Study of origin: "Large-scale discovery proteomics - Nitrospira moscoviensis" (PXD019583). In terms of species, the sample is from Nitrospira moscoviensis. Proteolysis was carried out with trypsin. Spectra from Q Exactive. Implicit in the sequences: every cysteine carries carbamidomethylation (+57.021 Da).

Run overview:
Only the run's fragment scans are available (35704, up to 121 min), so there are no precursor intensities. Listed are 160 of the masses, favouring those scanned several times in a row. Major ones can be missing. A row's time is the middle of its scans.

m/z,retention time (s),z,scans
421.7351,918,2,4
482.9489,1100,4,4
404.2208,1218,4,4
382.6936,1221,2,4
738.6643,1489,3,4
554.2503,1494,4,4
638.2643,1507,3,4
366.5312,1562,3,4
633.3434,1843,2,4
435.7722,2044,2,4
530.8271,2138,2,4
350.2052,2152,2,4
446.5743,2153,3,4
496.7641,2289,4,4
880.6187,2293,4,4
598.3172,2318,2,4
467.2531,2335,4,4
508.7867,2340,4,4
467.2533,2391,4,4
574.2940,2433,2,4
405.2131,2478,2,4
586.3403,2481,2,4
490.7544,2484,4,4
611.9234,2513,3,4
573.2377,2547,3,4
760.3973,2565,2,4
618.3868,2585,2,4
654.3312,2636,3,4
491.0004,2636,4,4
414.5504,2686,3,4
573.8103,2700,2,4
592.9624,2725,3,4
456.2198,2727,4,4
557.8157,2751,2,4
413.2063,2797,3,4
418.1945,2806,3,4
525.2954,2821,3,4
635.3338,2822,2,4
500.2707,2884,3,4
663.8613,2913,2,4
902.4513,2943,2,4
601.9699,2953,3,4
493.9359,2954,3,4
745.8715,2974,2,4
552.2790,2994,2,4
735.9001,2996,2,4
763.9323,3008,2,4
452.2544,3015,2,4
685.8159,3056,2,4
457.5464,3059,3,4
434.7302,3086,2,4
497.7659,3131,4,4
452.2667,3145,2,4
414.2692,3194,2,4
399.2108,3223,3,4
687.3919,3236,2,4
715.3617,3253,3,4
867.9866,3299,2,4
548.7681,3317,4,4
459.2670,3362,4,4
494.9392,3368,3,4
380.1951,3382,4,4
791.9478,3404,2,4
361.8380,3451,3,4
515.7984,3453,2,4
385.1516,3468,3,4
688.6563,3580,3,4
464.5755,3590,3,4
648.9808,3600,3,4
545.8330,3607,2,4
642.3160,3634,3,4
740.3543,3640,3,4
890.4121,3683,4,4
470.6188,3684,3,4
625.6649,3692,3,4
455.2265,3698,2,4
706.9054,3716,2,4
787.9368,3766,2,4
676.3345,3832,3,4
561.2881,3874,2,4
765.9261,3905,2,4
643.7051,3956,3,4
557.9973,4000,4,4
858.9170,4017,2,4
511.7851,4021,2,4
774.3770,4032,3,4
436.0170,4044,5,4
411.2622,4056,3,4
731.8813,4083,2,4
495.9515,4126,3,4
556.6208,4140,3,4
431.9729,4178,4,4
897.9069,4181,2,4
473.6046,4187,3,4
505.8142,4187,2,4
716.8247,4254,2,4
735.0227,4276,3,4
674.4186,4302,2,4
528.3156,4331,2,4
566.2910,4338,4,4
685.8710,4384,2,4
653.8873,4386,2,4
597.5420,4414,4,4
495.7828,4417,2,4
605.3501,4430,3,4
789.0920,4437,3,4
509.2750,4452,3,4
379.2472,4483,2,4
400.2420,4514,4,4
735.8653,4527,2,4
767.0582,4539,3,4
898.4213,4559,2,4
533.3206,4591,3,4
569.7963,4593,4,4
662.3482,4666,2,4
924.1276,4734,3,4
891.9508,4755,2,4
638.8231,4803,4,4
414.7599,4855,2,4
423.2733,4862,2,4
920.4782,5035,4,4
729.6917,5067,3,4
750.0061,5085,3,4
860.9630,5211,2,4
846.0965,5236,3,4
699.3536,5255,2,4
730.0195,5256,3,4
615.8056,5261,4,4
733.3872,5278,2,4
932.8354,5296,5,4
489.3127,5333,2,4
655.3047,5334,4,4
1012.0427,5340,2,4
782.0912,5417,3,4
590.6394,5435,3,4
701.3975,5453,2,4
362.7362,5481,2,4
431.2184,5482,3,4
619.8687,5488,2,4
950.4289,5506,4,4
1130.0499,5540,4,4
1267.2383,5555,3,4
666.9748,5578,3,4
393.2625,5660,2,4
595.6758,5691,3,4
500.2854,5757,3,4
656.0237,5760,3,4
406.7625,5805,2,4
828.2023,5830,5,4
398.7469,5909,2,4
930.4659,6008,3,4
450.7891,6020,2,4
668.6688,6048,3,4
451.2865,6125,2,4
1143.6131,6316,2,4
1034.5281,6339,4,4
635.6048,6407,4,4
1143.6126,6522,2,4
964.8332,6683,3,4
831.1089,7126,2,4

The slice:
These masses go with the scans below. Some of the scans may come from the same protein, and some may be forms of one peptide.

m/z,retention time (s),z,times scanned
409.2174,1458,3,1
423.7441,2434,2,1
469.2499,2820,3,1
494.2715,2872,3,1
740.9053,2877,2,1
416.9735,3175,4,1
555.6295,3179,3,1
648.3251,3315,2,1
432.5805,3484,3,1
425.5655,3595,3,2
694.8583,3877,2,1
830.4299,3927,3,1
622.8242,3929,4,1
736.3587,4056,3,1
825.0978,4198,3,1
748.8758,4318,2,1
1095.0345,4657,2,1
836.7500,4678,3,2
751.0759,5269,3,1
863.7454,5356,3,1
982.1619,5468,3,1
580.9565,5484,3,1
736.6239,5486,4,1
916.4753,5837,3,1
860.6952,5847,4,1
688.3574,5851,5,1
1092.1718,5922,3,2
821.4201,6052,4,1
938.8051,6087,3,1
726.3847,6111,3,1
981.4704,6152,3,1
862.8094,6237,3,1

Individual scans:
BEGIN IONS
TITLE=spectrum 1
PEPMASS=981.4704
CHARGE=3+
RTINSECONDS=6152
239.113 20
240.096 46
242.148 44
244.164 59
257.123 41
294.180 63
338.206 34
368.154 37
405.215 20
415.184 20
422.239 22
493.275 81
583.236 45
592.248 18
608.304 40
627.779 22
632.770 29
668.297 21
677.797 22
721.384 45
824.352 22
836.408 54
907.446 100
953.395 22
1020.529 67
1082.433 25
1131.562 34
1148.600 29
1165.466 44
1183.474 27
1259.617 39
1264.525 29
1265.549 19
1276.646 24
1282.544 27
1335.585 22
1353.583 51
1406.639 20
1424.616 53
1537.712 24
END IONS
Annotated peaks: y8 (907.446) | y4 (493.275) | y9 (1020.529) | y2 (294.180) | y7 (836.408) | b14 (1424.616) | b13 (1353.583) | y6 (721.384) | b11-H2O^2+ (583.236) | internal LQ (242.148) | b11-H2O (1165.466) | internal QQ (257.123) | y5 (608.304) | y11-NH3 (1259.617) | b7-H2O^2+ (368.154) | y10-NH3 (1131.562) | y10 (1148.600) | b12-H2O (1264.525) | b12-H2O^2+ (632.770) | b12 (1282.544) | b11 (1183.474) | b10 (1082.433) | b15 (1537.712) | y11 (1276.646) | y3 (422.239) | b8 (824.352) | b9 (953.395) | b13-H2O (1335.585) | b13-H2O^2+ (668.297) | y3-NH3 (405.215) | b11^2+ (592.248)
Leading candidate: ESQDVGHAEETVAALQQQLADLDAQFK isolated at M+1 [fairly high, 90%]; alternatively ESQDVGHAEETVAALQ[+0.9840]QQLADLDAQFK [very low, 5%]
Either deamidation, or the instrument picked a heavier isotope.

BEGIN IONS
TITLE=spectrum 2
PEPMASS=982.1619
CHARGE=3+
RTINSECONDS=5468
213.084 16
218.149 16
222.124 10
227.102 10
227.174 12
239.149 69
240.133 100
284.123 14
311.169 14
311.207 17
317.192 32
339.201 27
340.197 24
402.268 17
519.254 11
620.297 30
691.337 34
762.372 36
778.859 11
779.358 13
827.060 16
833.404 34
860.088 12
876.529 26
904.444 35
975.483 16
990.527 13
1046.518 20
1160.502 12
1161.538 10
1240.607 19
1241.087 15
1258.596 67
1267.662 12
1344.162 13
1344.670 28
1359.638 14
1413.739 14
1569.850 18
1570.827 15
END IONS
Annotated peaks: b2-NH3 (240.133) | b2-H2O (239.149) | y24^2+ iso1 (1344.670) | y4 (402.268) | y2 (218.149) | y12 (1413.739) | y9 (990.527) | y24^2+ (1344.162)
Leading candidate: QKPSATEDFEQLGVFYLGRPYDLAAK isolated at M+1 [low, 60%]

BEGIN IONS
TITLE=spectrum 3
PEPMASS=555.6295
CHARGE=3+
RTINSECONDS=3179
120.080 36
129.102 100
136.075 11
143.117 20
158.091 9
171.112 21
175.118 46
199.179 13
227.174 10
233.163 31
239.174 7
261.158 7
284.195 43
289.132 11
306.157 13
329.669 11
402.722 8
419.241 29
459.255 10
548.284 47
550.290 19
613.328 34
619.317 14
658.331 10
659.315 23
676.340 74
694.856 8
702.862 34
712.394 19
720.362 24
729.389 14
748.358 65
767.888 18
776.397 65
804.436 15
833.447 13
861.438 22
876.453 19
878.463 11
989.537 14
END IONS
Annotated peaks: y5 (676.340) | y12^2+ (776.397) | b6 (748.358) | y4 (548.284) | y1 (175.118) | Imm-F (120.080) | y11^2+ (702.862) | a2 (233.163) | y3 (419.241) | a6 (720.362) | y5-NH3 (659.315) | b7 (861.438) | b9-H2O^2+ (550.290) | y12-NH3^2+ (767.888) | y6 (804.436) | b8 (989.537) | b5 (619.317) | y2 (306.157) | a7 (833.447) | y2-NH3 (289.132) | y5-H2O^2+ (329.669) | y5-H2O (658.331) | y1-NH3 (158.091) | y6^2+ (402.722) | b2 (261.158)
Leading candidate: IFSRDELKQELMR [high, 99%]
Probably mixed in: GILLVGPPGTGK [z=2] - b2 (171.112) | b3 (284.195) | y5 (459.255) | y7 (613.328) | y8 (712.394)

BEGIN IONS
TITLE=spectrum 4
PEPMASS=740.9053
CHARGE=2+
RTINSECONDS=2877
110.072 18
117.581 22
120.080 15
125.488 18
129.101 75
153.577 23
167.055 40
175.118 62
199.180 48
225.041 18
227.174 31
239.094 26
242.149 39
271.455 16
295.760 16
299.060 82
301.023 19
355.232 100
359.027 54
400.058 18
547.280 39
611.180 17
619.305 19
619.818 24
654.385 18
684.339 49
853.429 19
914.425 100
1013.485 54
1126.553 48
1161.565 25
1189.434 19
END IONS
Annotated peaks: b3 (355.232) | y8 (914.425) | y1 (175.118) | y9 (1013.485) | y6 (684.339) | a2 (199.180) | internal LQ (242.149) | y5 (547.280) | b2 (227.174) | y11-NH3^2+ (619.305) | Imm-H (110.072)
Leading candidate: LLQLVTEHGSIDR [high, 99%]

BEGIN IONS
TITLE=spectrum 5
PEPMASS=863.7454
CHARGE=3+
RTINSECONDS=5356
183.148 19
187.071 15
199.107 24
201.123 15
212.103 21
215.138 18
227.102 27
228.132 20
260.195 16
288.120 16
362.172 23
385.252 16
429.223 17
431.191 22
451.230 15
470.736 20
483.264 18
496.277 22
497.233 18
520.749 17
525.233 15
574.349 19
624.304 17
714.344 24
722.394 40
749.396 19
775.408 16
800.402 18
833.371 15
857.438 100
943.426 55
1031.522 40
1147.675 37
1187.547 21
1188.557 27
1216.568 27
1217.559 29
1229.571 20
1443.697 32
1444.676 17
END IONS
Annotated peaks: y7 (857.438) | b7 (943.426) | y20^2+ (1188.557) | internal PTY (362.172) | y4 (496.277) | internal PFAD (431.191) | b9 (1187.547) | y21-NH3^2+ (1229.571) | b8^2+ (520.749) | internal PTYYV (624.304) | y7^2+ (429.223) | internal PTYY (525.233)
Leading candidate: LVWHYDEPFADSSAIPTYYVSK isolated at M+1 [fairly high, 90%]

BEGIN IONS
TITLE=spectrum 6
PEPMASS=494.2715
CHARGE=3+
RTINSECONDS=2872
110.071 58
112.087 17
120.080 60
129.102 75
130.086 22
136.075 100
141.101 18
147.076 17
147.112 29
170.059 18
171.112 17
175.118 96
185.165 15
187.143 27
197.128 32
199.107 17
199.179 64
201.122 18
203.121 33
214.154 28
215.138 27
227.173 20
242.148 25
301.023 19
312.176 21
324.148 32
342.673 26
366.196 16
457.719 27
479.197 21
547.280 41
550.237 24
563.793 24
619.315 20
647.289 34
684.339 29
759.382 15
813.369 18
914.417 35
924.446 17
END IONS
Same neutral mass as scan 4, in a different charge state and at about the same time. Shared peaks include that scan's b2, y1, y5 and y6.
Annotated peaks: y1 (175.118) | a2 (199.179) | Imm-H (110.071) | y5 (547.280) | y6 (684.339) | y8^2+ (457.719) | y6^2+ (342.673) | y10^2+ (563.793) | y11-NH3^2+ (619.315) | b2 (227.173) | Imm-R-NH3 (112.087)
Leading candidate: LLQLVTEHGSIDR [high, 99%]

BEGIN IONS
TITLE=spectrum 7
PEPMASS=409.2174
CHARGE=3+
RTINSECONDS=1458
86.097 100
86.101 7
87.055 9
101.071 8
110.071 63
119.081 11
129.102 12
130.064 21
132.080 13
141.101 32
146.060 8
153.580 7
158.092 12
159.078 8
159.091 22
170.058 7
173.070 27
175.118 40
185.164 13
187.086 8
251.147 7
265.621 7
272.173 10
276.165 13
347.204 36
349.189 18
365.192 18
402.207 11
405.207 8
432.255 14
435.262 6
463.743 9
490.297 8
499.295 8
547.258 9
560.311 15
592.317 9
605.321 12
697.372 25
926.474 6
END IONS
Annotated peaks: Imm-L/I (86.097) | Imm-H (110.071) | y1 (175.118) | y6 (697.372) | Imm-W (159.091) | y6^2+ (349.189) | y5 (560.311) | y4 (432.255) | y1-NH3 (158.092) | a2 (272.173) | y8^2+ (463.743) | Imm-Q (101.071) | y8 (926.474)
Leading candidate: LWTQHQSGLR [high, 98%]

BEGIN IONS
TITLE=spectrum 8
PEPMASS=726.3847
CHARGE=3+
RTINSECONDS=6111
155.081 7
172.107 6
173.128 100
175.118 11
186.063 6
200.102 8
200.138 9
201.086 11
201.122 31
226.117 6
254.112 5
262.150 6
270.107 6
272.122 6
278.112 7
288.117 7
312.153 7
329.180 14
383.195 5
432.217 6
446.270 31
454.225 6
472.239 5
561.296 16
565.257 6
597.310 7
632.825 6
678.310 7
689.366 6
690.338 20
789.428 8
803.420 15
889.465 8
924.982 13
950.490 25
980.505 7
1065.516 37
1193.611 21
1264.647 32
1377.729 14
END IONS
Annotated peaks: a2 (173.128) | y9 (1065.516) | y11 (1264.647) | b2 (201.122) | y4 (446.270) | y8 (950.490) | y10 (1193.611) | y6 (690.338) | y5 (561.296) | y7 (803.420) | y12 (1377.729) | b3 (329.180) | y17^2+ (924.982) | internal AE (201.086) | y1 (175.118) | internal AK (200.138) | internal QA (200.102) | y16^2+ (889.465) | y14^2+ (789.428) | y18-NH3^2+ (980.505) | internal AES (288.117) | y10^2+ (597.310) | b3-NH3 (312.153) | y12^2+ (689.366) | y2 (262.150) | internal QA-CO (172.107) | internal AES-H2O (270.107) | y11^2+ (632.825) | internal AAE (272.122) | b5-NH3 (454.225) | internal AAE-H2O (254.112) | b4-NH3 (383.195)
Leading candidate: SLQAAESLLAKDFLEDALSR [high, 99%]

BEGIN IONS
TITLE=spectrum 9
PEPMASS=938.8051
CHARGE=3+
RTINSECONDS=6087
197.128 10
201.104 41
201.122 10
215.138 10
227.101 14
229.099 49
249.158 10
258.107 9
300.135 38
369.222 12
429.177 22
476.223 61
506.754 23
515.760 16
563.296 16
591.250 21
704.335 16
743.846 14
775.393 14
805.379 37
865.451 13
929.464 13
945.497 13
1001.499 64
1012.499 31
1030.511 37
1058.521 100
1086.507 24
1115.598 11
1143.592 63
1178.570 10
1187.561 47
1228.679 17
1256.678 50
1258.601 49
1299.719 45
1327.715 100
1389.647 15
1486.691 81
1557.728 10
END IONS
Annotated peaks: y9 (1058.521) | b13 (1327.715) | y13 (1486.691) | y8 (1001.499) | b11 (1143.592) | y3 (476.223) | b12 (1256.678) | y11 (1258.601) | internal PM (229.099) | y10 (1187.561) | a13 (1299.719) | internal PM-CO (201.104) | internal APM (300.135) | b10 (1030.511) | y6 (805.379) | b10-H2O (1012.499) | b10-H2O^2+ (506.754) | internal PMAE (429.177) | y4 (591.250) | a12 (1228.679) | b11-H2O^2+ (563.296) | b10^2+ (515.760) | y5 (704.335) | y12 (1389.647) | y13^2+ (743.846) | b9 (929.464) | a11 (1115.598) | internal PV (197.128) | internal SL (201.122) | internal TL (215.138) | y14 (1557.728) | internal AEG (258.107)
Leading candidate: SGVDSLRDVTLLAPMAEGPVTIDWDR isolated at M+1 [high, 99%]

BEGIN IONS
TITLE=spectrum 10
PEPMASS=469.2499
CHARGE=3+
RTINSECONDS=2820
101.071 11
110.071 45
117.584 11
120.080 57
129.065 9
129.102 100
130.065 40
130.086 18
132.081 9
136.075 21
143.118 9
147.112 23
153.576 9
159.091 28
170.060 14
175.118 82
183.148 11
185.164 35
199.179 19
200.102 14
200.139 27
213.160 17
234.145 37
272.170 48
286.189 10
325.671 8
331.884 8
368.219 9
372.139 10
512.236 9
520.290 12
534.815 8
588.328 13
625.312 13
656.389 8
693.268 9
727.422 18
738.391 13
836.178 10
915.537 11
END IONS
Annotated peaks: y1-H2O (129.102) | y2 (234.145) | Imm-W (159.091) | y1 (147.112) | Imm-Y (136.075) | y1-NH3 (130.086) | b2 (200.102) | y5 (625.312) | y6 (738.391) | b9-H2O^2+ (520.290) | a1 (101.071) | y4 (512.236) | b6-H2O^2+ (325.671)
Leading candidate: QAKPGWLLYDSK [high, 99%]

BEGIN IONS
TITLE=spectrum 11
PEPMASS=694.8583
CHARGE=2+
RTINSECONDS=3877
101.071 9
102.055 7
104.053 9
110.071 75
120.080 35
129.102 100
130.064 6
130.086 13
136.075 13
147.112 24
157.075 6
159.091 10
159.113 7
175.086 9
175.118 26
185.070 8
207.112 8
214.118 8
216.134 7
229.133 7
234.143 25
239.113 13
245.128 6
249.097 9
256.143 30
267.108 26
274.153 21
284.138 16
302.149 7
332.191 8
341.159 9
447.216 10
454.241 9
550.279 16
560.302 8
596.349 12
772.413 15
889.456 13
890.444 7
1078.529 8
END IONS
Annotated peaks: y1-H2O (129.102) | y2 (234.143) | y1 (147.112) | Imm-Y (136.075) | y1-NH3 (130.086) | Imm-W (159.091) | Imm-Q (101.071) | y2-H2O (216.134)
Leading candidate: [-17.0265]-QAKPGWLLYDSK [low, 60%]

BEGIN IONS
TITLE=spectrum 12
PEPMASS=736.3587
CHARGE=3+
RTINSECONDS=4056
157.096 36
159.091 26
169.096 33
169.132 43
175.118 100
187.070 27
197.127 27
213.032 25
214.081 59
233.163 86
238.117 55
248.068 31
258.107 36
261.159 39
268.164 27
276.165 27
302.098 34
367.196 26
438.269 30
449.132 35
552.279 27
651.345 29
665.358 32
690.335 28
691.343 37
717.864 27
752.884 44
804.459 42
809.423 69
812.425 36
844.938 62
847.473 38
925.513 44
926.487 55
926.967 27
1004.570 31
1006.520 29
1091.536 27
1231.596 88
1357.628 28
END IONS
Annotated peaks: y1 (175.118) | a2 (233.163) | b2 (261.159) | y7 (847.473) | y5 (651.345) | y11 (1357.628) | y4 (552.279) | y9 (1091.536) | y2 (276.165) | y6-NH3^2+ (367.196)
Leading candidate: IFLM[+15.9949]NNVHEDEPVVFETR isolated at M+2 [fairly high, 90%]

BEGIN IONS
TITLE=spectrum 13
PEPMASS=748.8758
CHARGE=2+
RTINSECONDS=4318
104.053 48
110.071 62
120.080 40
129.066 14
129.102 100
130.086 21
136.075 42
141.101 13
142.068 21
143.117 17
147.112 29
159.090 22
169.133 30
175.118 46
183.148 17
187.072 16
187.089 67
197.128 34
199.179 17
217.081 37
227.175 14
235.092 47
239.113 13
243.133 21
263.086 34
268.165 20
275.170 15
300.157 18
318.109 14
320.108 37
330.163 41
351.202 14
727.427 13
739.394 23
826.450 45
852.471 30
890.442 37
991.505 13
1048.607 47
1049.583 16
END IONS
Annotated peaks: y1-H2O (129.102) | Imm-M (104.053) | y10 (1048.607) | a2 (235.092) | Imm-F (120.080) | b3 (320.108) | b2 (263.086) | y8 (852.471) | y1 (147.112) | y7 (739.394) | y1-NH3 (130.086) | internal MGE (318.109) | y3 (351.202)
Leading candidate: MMGEPVITSSIGFK [high, 99%]

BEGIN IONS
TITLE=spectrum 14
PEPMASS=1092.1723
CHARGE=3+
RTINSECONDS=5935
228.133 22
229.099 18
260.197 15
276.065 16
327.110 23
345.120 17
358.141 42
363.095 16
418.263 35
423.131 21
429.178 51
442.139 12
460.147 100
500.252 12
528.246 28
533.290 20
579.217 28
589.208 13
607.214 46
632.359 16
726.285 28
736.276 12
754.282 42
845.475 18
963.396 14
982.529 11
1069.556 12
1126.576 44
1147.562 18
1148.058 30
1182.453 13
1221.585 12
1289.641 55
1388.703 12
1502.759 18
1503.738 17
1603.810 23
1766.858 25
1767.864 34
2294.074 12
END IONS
Annotated peaks: internal PSCD (460.147) | y12 (1289.641) | internal PMEA (429.178) | internal PSCDF (607.214) | y11 (1126.576) | internal PSCDFF (754.282) | internal PME (358.141) | y4 (418.263) | y16 iso1 (1767.864) | y21^2+ iso1 (1148.058) | internal PMEAV (528.246) | y16 (1766.858) | internal PSC-H2O (327.110) | y15 (1603.810) | b2 (228.133) | internal CDF (423.131) | y5 (533.290) | y14 (1502.759) | y21^2+ (1147.562) | y8 (845.475) | internal PSC (345.120) | internal SCD (363.095) | y6 (632.359) | y2 (260.197) | b8-H2O (963.396) | y13 (1388.703) | y21 (2294.074) | y10 (1069.556) | y9 (982.529)
Leading candidate: QVPSCDFFPMEAVYTNVYGSHNVVDSAIK [high, 99%]

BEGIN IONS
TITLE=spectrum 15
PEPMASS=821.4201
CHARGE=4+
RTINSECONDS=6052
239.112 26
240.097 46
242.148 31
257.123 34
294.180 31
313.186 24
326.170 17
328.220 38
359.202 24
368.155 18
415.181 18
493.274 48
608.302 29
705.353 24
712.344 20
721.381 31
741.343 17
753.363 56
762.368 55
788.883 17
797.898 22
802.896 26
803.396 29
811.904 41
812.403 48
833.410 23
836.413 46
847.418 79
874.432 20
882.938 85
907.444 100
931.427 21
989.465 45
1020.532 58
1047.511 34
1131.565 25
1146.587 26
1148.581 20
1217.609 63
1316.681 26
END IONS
Annotated peaks: y8 (907.444) | b17^2+ (882.938) | b16^2+ (847.418) | y9 (1020.532) | b14-H2O^2+ (753.363) | b14^2+ (762.368) | y4 (493.274) | b15^2+ iso1 (812.403) | y7 (836.413) | b15^2+ (811.904) | internal QQ (257.123) | internal LQ (242.148) | y2 (294.180) | y6 (721.381) | y5 (608.302) | b15-H2O^2+ iso1 (803.396) | b15-H2O^2+ (802.896) | b11-H2O (1146.587) | b21^2+ (1131.565) | internal ALQ (313.186) | y10 (1148.581) | b17-NH3^2+ (874.432) | internal ADLD (415.181)
Leading candidate: VLKESQDVGHAEETVAALQQQLADLDAQFK isolated at M+1 [fairly high, 90%]

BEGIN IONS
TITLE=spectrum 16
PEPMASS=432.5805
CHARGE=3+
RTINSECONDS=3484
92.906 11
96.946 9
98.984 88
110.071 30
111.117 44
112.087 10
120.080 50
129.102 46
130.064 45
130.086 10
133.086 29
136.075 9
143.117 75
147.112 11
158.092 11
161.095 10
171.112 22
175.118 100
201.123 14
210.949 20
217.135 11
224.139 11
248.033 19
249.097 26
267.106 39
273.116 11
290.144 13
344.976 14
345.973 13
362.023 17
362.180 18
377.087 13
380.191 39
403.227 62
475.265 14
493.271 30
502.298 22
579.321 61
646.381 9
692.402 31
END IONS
Annotated peaks: y1 (175.118) | y3 (403.227) | b2 (267.106) | b3 (380.191) | b4 (493.271) | Imm-H (110.071) | b2-H2O (249.097) | y4 (502.298) | b3-H2O (362.180) | b4-H2O (475.265) | y2 (290.144) | y2-NH3 (273.116) | y1-NH3 (158.092) | Imm-R-NH3 (112.087)
Leading candidate: EHILLSTVLDR [high, 99%]

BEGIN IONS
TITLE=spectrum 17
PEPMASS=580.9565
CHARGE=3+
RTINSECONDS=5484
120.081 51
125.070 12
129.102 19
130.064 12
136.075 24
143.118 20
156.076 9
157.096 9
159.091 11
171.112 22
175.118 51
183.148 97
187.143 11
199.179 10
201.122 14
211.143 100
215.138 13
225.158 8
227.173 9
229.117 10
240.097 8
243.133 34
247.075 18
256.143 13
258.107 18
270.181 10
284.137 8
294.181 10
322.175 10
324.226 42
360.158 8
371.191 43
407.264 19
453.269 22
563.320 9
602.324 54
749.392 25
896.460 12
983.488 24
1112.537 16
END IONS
Annotated peaks: y5 (602.324) | Imm-F (120.081) | y1 (175.118) | y6 (749.392) | y8 (983.488) | b2 (171.112) | a2 (143.118) | y9 (1112.537) | y7 (896.460) | b3 (270.181) | internal MDL (360.158)
Leading candidate: IGVMDLESFFPSKDR [high, 99%]

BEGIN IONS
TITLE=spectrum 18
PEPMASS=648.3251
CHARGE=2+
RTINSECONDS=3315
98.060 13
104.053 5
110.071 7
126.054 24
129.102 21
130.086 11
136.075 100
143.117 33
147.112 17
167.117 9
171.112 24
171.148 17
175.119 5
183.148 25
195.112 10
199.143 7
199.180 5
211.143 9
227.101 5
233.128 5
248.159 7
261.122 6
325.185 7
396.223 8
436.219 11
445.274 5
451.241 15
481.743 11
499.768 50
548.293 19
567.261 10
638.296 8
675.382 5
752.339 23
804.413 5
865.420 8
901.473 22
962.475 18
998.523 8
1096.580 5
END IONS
Annotated peaks: Imm-Y (136.075) | a2 (143.117) | internal PI-CO (183.148) | b2 (171.112) | y7 (752.339) | y1-H2O (129.102) | y9 (962.475) | y1 (147.112) | y9^2+ (481.743) | y4 (436.219) | y1-NH3 (130.086) | y5 (567.261) | internal PI (211.143) | y8 (865.420) | internal PINA (396.223) | y6 (638.296) | y2 (248.159) | internal PIN (325.185) | internal YP (261.122) | internal YP-CO (233.128) | Imm-M (104.053)
Leading candidate: AVYPINAMGMTK [high, 99%]
Probably mixed in: VVPPPEMVANLK [z=2] - b2 (199.143) | y4 (445.274) | y6 (675.382) | y8 (901.473) | y9 (998.523)

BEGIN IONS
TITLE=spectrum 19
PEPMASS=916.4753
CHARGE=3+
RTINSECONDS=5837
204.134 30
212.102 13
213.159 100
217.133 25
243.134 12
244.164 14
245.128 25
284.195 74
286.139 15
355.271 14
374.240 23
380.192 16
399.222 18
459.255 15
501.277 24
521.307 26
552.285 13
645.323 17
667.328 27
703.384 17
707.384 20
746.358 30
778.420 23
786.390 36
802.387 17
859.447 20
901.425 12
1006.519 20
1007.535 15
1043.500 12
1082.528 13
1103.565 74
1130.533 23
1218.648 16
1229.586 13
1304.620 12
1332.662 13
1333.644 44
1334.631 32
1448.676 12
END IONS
Annotated peaks: y11 (1103.565) | y8 (746.358) | y9 (859.447) | y10 (1006.519) | y7 (645.323) | y5 (459.255) | y2 (244.164) | y11^2+ (552.285)
Leading candidate: AKIELSSSQETEINLPFITADASGPK isolated at M+1 [fairly high, 90%]
Probably mixed in: VLAVDPNDEVAWFGLGK [z=2] - y2 (204.134) | b2 (213.159) | b3 (284.195) | y4 (374.240) | y5 (521.307) | y6 (707.384) | y7 (778.420)

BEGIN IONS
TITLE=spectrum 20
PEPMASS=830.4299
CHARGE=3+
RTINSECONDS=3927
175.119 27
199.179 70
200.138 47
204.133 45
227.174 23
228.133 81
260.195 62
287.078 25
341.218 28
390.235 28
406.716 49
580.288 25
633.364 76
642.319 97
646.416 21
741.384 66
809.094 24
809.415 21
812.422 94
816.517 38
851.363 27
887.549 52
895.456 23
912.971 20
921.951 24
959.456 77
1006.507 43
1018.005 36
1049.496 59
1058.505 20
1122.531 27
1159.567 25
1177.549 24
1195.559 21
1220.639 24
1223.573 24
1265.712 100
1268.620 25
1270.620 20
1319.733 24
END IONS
Annotated peaks: y13 (1265.712) | b6 (642.319) | b8 (812.422) | b9 (959.456) | y13^2+ (633.364) | internal IL-CO (199.179) | b7 (741.384) | y2 (260.195) | b21-H2O^2+ (1049.496) | y9 (887.549) | b8^2+ (406.716) | y8 (816.517) | b10 (1122.531) | b11-CH4SO (1159.567) | b18^2+ (921.951) | b11 (1223.573) | b9-CH4SO (895.456) | internal IL (227.174) | y6 (646.416) | b21^2+ (1058.505)
Leading candidate: LRDAADVAM[+15.9949]YTPGSHAGLSVSILK isolated at M+1 [fairly high, 90%]

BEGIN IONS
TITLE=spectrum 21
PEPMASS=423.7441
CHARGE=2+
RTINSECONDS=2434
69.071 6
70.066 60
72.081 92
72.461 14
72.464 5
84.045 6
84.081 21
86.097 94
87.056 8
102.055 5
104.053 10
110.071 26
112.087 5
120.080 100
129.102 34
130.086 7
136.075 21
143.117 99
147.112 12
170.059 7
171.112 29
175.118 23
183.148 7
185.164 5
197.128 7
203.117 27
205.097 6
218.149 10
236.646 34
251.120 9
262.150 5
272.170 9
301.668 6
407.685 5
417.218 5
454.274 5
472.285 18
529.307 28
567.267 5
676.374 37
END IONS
Annotated peaks: Imm-F (120.080) | a2 (143.117) | Imm-L/I (86.097) | Imm-V (72.081) | Imm-P (70.066) | y6 (676.374) | y4^2+ (236.646) | b2 (171.112) | y5 (529.307) | y1 (175.118) | y4 (472.285) | internal FG (205.097) | y4-H2O (454.274) | Imm-R-NH3 (112.087) | y2 (262.150)
Leading candidate: AVFGPLSR [high, 99%]

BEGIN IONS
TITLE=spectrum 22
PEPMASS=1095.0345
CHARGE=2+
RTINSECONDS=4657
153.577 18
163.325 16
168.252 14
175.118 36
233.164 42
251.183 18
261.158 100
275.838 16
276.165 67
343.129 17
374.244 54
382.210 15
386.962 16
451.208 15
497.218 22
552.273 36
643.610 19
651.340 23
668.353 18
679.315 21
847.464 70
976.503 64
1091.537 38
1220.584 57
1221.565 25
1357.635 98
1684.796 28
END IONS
Annotated peaks: b2 (261.158) | y11 (1357.635) | y7 (847.464) | y2 (276.165) | y8 (976.503) | y10 (1220.584) | b3 (374.244) | a2 (233.164) | y9 (1091.537) | y4 (552.273) | y1 (175.118) | y14 (1684.796) | y5 (651.340) | y11^2+ (679.315)
Leading candidate: IFLMNNVHEDEPVVFETR [high, 99%]

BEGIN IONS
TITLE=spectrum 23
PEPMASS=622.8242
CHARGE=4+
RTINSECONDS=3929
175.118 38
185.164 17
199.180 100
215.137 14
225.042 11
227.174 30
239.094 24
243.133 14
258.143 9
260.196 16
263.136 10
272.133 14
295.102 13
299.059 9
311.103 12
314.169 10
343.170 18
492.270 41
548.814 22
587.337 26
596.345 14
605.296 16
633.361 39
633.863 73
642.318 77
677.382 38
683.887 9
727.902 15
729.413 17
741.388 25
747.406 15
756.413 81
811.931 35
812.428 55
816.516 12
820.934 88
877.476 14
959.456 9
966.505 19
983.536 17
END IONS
Annotated peaks: y15-H2O^2+ (756.413) | b6 (642.318) | b8 (812.428) | y13^2+ (633.361) | b7 (741.388) | internal RDA (343.170) | y2 (260.196) | y8 (816.516) | internal GLS (258.143) | y14^2+ (683.887) | b9 (959.456)
Leading candidate: LRDAADVAM[+15.9949]YTPGSHAGLSVSILK [fairly high, 90%]

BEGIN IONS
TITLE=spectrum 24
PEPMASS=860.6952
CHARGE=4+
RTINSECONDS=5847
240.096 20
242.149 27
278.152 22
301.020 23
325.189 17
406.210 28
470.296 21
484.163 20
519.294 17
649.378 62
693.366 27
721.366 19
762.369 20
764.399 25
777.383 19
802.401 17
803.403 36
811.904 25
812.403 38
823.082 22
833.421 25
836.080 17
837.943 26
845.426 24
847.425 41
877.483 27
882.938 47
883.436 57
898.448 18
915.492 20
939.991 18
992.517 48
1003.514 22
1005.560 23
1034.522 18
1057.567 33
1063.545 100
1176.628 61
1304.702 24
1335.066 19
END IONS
Annotated peaks: y9 (1063.545) | y5 (649.378) | y10 (1176.628) | b17^2+ iso1 (883.436) | y8 (992.517) | b17^2+ (882.938) | b16^2+ (847.425) | b15^2+ iso1 (812.403) | b15-NH3^2+ (803.403) | internal LQ (242.149) | y7 (877.483) | y6 (764.399) | b15^2+ (811.904) | y11 (1304.702) | b19^2+ (1003.514) | b4 (470.296) | b14^2+ (762.369) | y5^2+ (325.189)
Leading candidate: VLKESQDVGHAEETVAALQQQLADLDAQFKR isolated at M+2 [fairly high, 85%]

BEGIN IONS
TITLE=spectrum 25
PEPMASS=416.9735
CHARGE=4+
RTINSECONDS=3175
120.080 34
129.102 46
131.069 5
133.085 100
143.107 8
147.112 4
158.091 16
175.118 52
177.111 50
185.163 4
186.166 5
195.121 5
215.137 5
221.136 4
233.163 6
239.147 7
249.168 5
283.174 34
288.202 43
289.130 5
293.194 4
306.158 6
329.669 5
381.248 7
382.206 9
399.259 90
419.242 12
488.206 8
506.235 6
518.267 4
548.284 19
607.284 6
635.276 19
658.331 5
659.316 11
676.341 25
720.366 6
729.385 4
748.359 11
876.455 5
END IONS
The same neutral mass as scan 3, at another charge and at about the same time. Shared peaks include that scan's b6, y1, y2, y3, y4 and y5.
Annotated peaks: y1 (175.118) | Imm-F (120.080) | y5 (676.341) | y4 (548.284) | y1-NH3 (158.091) | y3 (419.242) | b6 (748.359) | y5-NH3 (659.316) | internal SRDE (488.206) | y2 (306.158) | a2 (233.163) | a6 (720.366) | internal FSRD (506.235) | y2-NH3 (289.130) | y5-H2O (658.331) | y5-H2O^2+ (329.669)
Leading candidate: IFSRDELKQELMR [high, 99%]

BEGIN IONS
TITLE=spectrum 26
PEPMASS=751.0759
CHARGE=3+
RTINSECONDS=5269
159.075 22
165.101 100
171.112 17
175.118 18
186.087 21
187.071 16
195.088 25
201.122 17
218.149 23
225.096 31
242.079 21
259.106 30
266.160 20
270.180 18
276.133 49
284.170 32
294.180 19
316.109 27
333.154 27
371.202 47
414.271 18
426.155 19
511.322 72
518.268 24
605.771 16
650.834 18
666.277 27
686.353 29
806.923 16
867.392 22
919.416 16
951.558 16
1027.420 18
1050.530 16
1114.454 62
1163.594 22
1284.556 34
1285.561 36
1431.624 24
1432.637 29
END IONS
Annotated peaks: y5 (511.322) | b5^2+ (276.133) | b13^2+ (686.353) | b6 (666.277) | b2 (195.088) | y2 (218.149) | b11 (1163.594) | internal PPV (294.180) | b12^2+ (650.834) | y4 (414.271) | y2-NH3 (201.122) | b10 (1050.530) | b15^2+ (806.923) | b9-H2O (919.416) | y9 (951.558)
Leading candidate: HGQDLDLASLIHAIQQPPVAK [high, 99%]

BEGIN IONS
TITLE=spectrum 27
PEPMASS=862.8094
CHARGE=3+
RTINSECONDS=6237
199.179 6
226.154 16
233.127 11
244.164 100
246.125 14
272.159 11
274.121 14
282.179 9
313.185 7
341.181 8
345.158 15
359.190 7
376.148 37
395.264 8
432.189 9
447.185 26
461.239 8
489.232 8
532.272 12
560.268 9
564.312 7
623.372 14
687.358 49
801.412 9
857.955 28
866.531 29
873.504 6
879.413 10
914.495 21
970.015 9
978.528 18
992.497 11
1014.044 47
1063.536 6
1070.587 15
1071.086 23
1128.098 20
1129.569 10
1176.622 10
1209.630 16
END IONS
Annotated peaks: y2 (244.164) | y8 (866.531) | y2-H2O (226.154) | internal CLA (345.158) | internal PAIIID (623.372) | b3 (272.159) | b4 (432.189) | internal IPA (282.179) | y3-H2O (341.181) | internal IPAI (395.264) | y3 (359.190)
Leading candidate: TGLCLALLEEAAIDHIPAIIIDPK [low, 60%]

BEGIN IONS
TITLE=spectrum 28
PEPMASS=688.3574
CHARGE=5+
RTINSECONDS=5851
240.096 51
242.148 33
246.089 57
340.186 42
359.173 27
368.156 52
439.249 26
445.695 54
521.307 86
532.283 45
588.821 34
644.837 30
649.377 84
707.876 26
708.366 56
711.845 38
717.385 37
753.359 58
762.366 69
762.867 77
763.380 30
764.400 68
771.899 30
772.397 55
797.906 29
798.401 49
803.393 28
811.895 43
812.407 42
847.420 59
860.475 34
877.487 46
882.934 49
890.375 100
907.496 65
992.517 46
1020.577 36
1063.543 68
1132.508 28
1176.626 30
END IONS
Annotated peaks: y5 (649.377) | b14^2+ iso1 (762.867) | b14^2+ (762.366) | y6 (764.400) | y9 (1063.543) | b16^2+ (847.420) | b14-H2O^2+ (753.359) | y12-NH3^2+ (708.366) | y13-NH3^2+ (772.397) | b17^2+ (882.934) | y8 (992.517) | y7 (877.487) | y9^2+ (532.283) | b15^2+ (811.895) | b13^2+ (711.845) | y10^2+ (588.821) | y7-NH3 (860.475) | internal LQ (242.148) | y13-H2O^2+ (771.899) | y10 (1176.626) | b15-NH3^2+ (803.393) | y7^2+ (439.249) | y12-H2O^2+ (707.876)
Leading candidate: VLKESQDVGHAEETVAALQQQLADLDAQFKR [fairly high, 90%]

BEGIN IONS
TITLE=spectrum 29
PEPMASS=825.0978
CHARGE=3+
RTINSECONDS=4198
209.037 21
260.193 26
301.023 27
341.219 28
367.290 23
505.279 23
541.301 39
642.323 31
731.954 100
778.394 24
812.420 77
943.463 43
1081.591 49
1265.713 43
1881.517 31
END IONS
Annotated peaks: b8 (812.420) | b9 (943.463) | y13 (1265.713) | b6 (642.323) | y2 (260.193)
Leading candidate: LRDAADVAMYTPGSHAGLSVSILK isolated at M+1 [low, 60%]

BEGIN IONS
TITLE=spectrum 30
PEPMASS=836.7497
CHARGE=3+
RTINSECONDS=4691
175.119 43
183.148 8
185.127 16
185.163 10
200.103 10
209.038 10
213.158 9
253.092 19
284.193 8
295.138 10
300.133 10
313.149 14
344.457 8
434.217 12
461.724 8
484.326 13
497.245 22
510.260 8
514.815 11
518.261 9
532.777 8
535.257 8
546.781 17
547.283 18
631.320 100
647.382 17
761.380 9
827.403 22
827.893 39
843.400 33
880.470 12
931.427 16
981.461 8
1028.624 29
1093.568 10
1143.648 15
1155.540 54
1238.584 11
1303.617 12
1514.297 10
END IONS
Annotated peaks: y5 (631.320) | y10 (1155.540) | y1 (175.119) | y7 (843.400) | b9^2+ (497.245) | b2 (253.092) | b10^2+ iso1 (547.283) | b10^2+ (546.781) | internal PSQ (313.149) | internal VL-CO (185.163) | internal PSQ-H2O (295.138) | internal VL (213.158) | b8^2+ (461.724)
Leading candidate: HDLKPMAEAVLFPSQPDPMLDR isolated at M+1 [fairly high, 90%]

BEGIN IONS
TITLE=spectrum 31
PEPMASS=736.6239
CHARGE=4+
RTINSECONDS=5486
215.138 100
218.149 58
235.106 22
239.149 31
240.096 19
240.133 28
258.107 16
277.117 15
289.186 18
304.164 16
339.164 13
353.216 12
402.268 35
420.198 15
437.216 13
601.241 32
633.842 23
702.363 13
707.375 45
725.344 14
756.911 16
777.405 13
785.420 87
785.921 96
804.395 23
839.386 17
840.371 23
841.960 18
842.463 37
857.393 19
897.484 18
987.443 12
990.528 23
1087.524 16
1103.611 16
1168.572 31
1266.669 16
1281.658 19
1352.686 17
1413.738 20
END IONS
Annotated peaks: y14^2+ iso1 (785.921) | y14^2+ (785.420) | y2 (218.149) | y12^2+ (707.375) | y15^2+ iso1 (842.463) | y4 (402.268) | internal PSATED (601.241) | b2-H2O (239.149) | b2-NH3 (240.133) | b8-NH3 (840.371) | y9 (990.528) | y11^2+ (633.842) | y12 (1413.738) | internal EQ-H2O (240.096) | b8 (857.393) | y15^2+ (841.960) | y16-NH3^2+ (897.484) | y3 (289.186) | b8-H2O (839.386) | y11 (1266.669) | y13^2+ (756.911) | internal EQ (258.107) | y10 (1103.611) | internal GVF (304.164) | internal FE (277.117) | b8-H2O^2+ (420.198) | b7-NH3 (725.344) | y7 (777.405) | b9-NH3 (987.443)
Leading candidate: QKPSATEDFEQLGVFYLGRPYDLAAK [fairly high, 90%]

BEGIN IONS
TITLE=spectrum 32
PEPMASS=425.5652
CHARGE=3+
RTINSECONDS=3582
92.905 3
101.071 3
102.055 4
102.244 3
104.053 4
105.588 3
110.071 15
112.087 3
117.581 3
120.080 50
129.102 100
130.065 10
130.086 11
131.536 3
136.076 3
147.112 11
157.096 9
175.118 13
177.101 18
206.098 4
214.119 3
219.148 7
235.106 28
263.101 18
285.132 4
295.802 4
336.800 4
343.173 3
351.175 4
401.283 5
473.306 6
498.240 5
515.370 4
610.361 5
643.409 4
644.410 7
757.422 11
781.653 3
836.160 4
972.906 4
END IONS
Annotated peaks: a2 (129.102) | Imm-F (120.080) | internal DF-CO (235.106) | internal DF (263.101) | Imm-H (110.071) | y1 (147.112) | y1-NH3 (130.086) | b2 (157.096) | y5 (473.306) | y6 (610.361) | internal FH (285.132) | internal HAAA (351.175) | internal AAA (214.119)
Leading candidate: GVDFVFHAAALK [fairly high, 90%]

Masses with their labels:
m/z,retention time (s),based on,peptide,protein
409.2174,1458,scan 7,LWTQHQSGLR,asparagine synthase (glutamine-hydrolyzing) (A0A0K2GFQ5)
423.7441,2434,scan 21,AVFGPLSR,asparagine synthase (glutamine-hydrolyzing) (A0A0K2GFQ5)
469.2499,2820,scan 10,QAKPGWLLYDSK,ATP-binding protein (A0A0K2G8N2)
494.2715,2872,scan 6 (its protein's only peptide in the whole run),LLQLVTEHGSIDR,MEKHLA domain-containing protein (A0A0K2GKM4) (rests on one peptide)
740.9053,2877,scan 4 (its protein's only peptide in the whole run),LLQLVTEHGSIDR,MEKHLA domain-containing protein (A0A0K2GKM4) (rests on one peptide)
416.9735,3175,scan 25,IFSRDELKQELMR,capD
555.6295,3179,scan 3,IFSRDELKQELMR,capD
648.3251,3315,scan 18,AVYPINAMGMTK,capD
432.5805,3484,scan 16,EHILLSTVLDR,ATP-binding protein (A0A0K2G8N2)
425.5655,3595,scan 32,GVDFVFHAAALK,capD
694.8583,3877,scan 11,[-17.0265]-QAKPGWLLYDSK (uncertain),"ATP-binding protein (A0A0K2G8N2), if the peptide is right"
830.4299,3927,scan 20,LRDAADVAM[+15.9949]YTPGSHAGLSVSILK isolated at M+1,ATP-binding protein (A0A0K2G8N2)
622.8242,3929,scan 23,LRDAADVAM[+15.9949]YTPGSHAGLSVSILK,ATP-binding protein (A0A0K2G8N2)
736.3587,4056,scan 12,IFLM[+15.9949]NNVHEDEPVVFETR isolated at M+2,ATP-binding protein (A0A0K2G8N2)
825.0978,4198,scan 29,LRDAADVAMYTPGSHAGLSVSILK isolated at M+1 (uncertain),"ATP-binding protein (A0A0K2G8N2), if the peptide is right"
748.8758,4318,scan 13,MMGEPVITSSIGFK,asparagine synthase (glutamine-hydrolyzing) (A0A0K2GFQ5)
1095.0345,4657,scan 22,IFLMNNVHEDEPVVFETR,ATP-binding protein (A0A0K2G8N2)
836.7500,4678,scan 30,HDLKPMAEAVLFPSQPDPMLDR isolated at M+1,asparagine synthase (glutamine-hydrolyzing) (A0A0K2GFQ5)
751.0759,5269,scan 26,HGQDLDLASLIHAIQQPPVAK,ATP-binding protein (A0A0K2G8N2)
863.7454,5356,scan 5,LVWHYDEPFADSSAIPTYYVSK isolated at M+1,asparagine synthase (glutamine-hydrolyzing) (A0A0K2GFQ5)
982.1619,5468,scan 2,QKPSATEDFEQLGVFYLGRPYDLAAK isolated at M+1 (uncertain),"ATP-binding protein (A0A0K2G8N2), if the peptide is right"
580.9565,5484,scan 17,IGVMDLESFFPSKDR,ATP-binding protein (A0A0K2G8N2)
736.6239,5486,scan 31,QKPSATEDFEQLGVFYLGRPYDLAAK,ATP-binding protein (A0A0K2G8N2)
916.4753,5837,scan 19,AKIELSSSQETEINLPFITADASGPK isolated at M+1,dnaK
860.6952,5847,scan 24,VLKESQDVGHAEETVAALQQQLADLDAQFKR isolated at M+2,ATP-binding protein (A0A0K2G8N2)
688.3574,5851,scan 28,VLKESQDVGHAEETVAALQQQLADLDAQFKR,ATP-binding protein (A0A0K2G8N2)
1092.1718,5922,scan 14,QVPSCDFFPMEAVYTNVYGSHNVVDSAIK,capD
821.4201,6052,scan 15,VLKESQDVGHAEETVAALQQQLADLDAQFK isolated at M+1,ATP-binding protein (A0A0K2G8N2)
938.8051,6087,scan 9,SGVDSLRDVTLLAPMAEGPVTIDWDR isolated at M+1,ATP-binding protein (A0A0K2G8N2)
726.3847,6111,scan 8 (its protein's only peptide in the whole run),SLQAAESLLAKDFLEDALSR,HEPN domain-containing protein (A0A0K2G7T1) (rests on one peptide)
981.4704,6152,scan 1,ESQDVGHAEETVAALQQQLADLDAQFK isolated at M+1,ATP-binding protein (A0A0K2G8N2)
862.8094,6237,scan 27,TGLCLALLEEAAIDHIPAIIIDPK (uncertain),"ATP-binding protein (A0A0K2G8N2), if the peptide is right"

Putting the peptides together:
- Scans 1, 9, 10, 12, 15, 16, 17, 20, 22, 23, 24, 26, 28 and 31: 11 peptides of ATP-binding protein (NITMOv2_0506, A0A0K2G8N2). These scans cover residues 12-49, 151-174, 216-226, 230-265, 447-464, 561-586 and 749-779 of its 832 residues. Scans 2, 11, 27 and 29 may belong here too.
- Scans 3, 14, 18, 25 and 32: 4 peptides of UDP-glucose 4-epimerase (capD, A0A0K2GG11). These scans cover residues 37-49, 76-116 and 130-141 of its 341 residues.
- Scans 5, 7, 13, 21 and 30: 5 peptides of asparagine synthase (glutamine-hydrolyzing) (NITMOv2_3394, A0A0K2GFQ5). These scans cover residues 278-291, 328-349, 394-401, 568-589 and 595-604 of its 628 residues.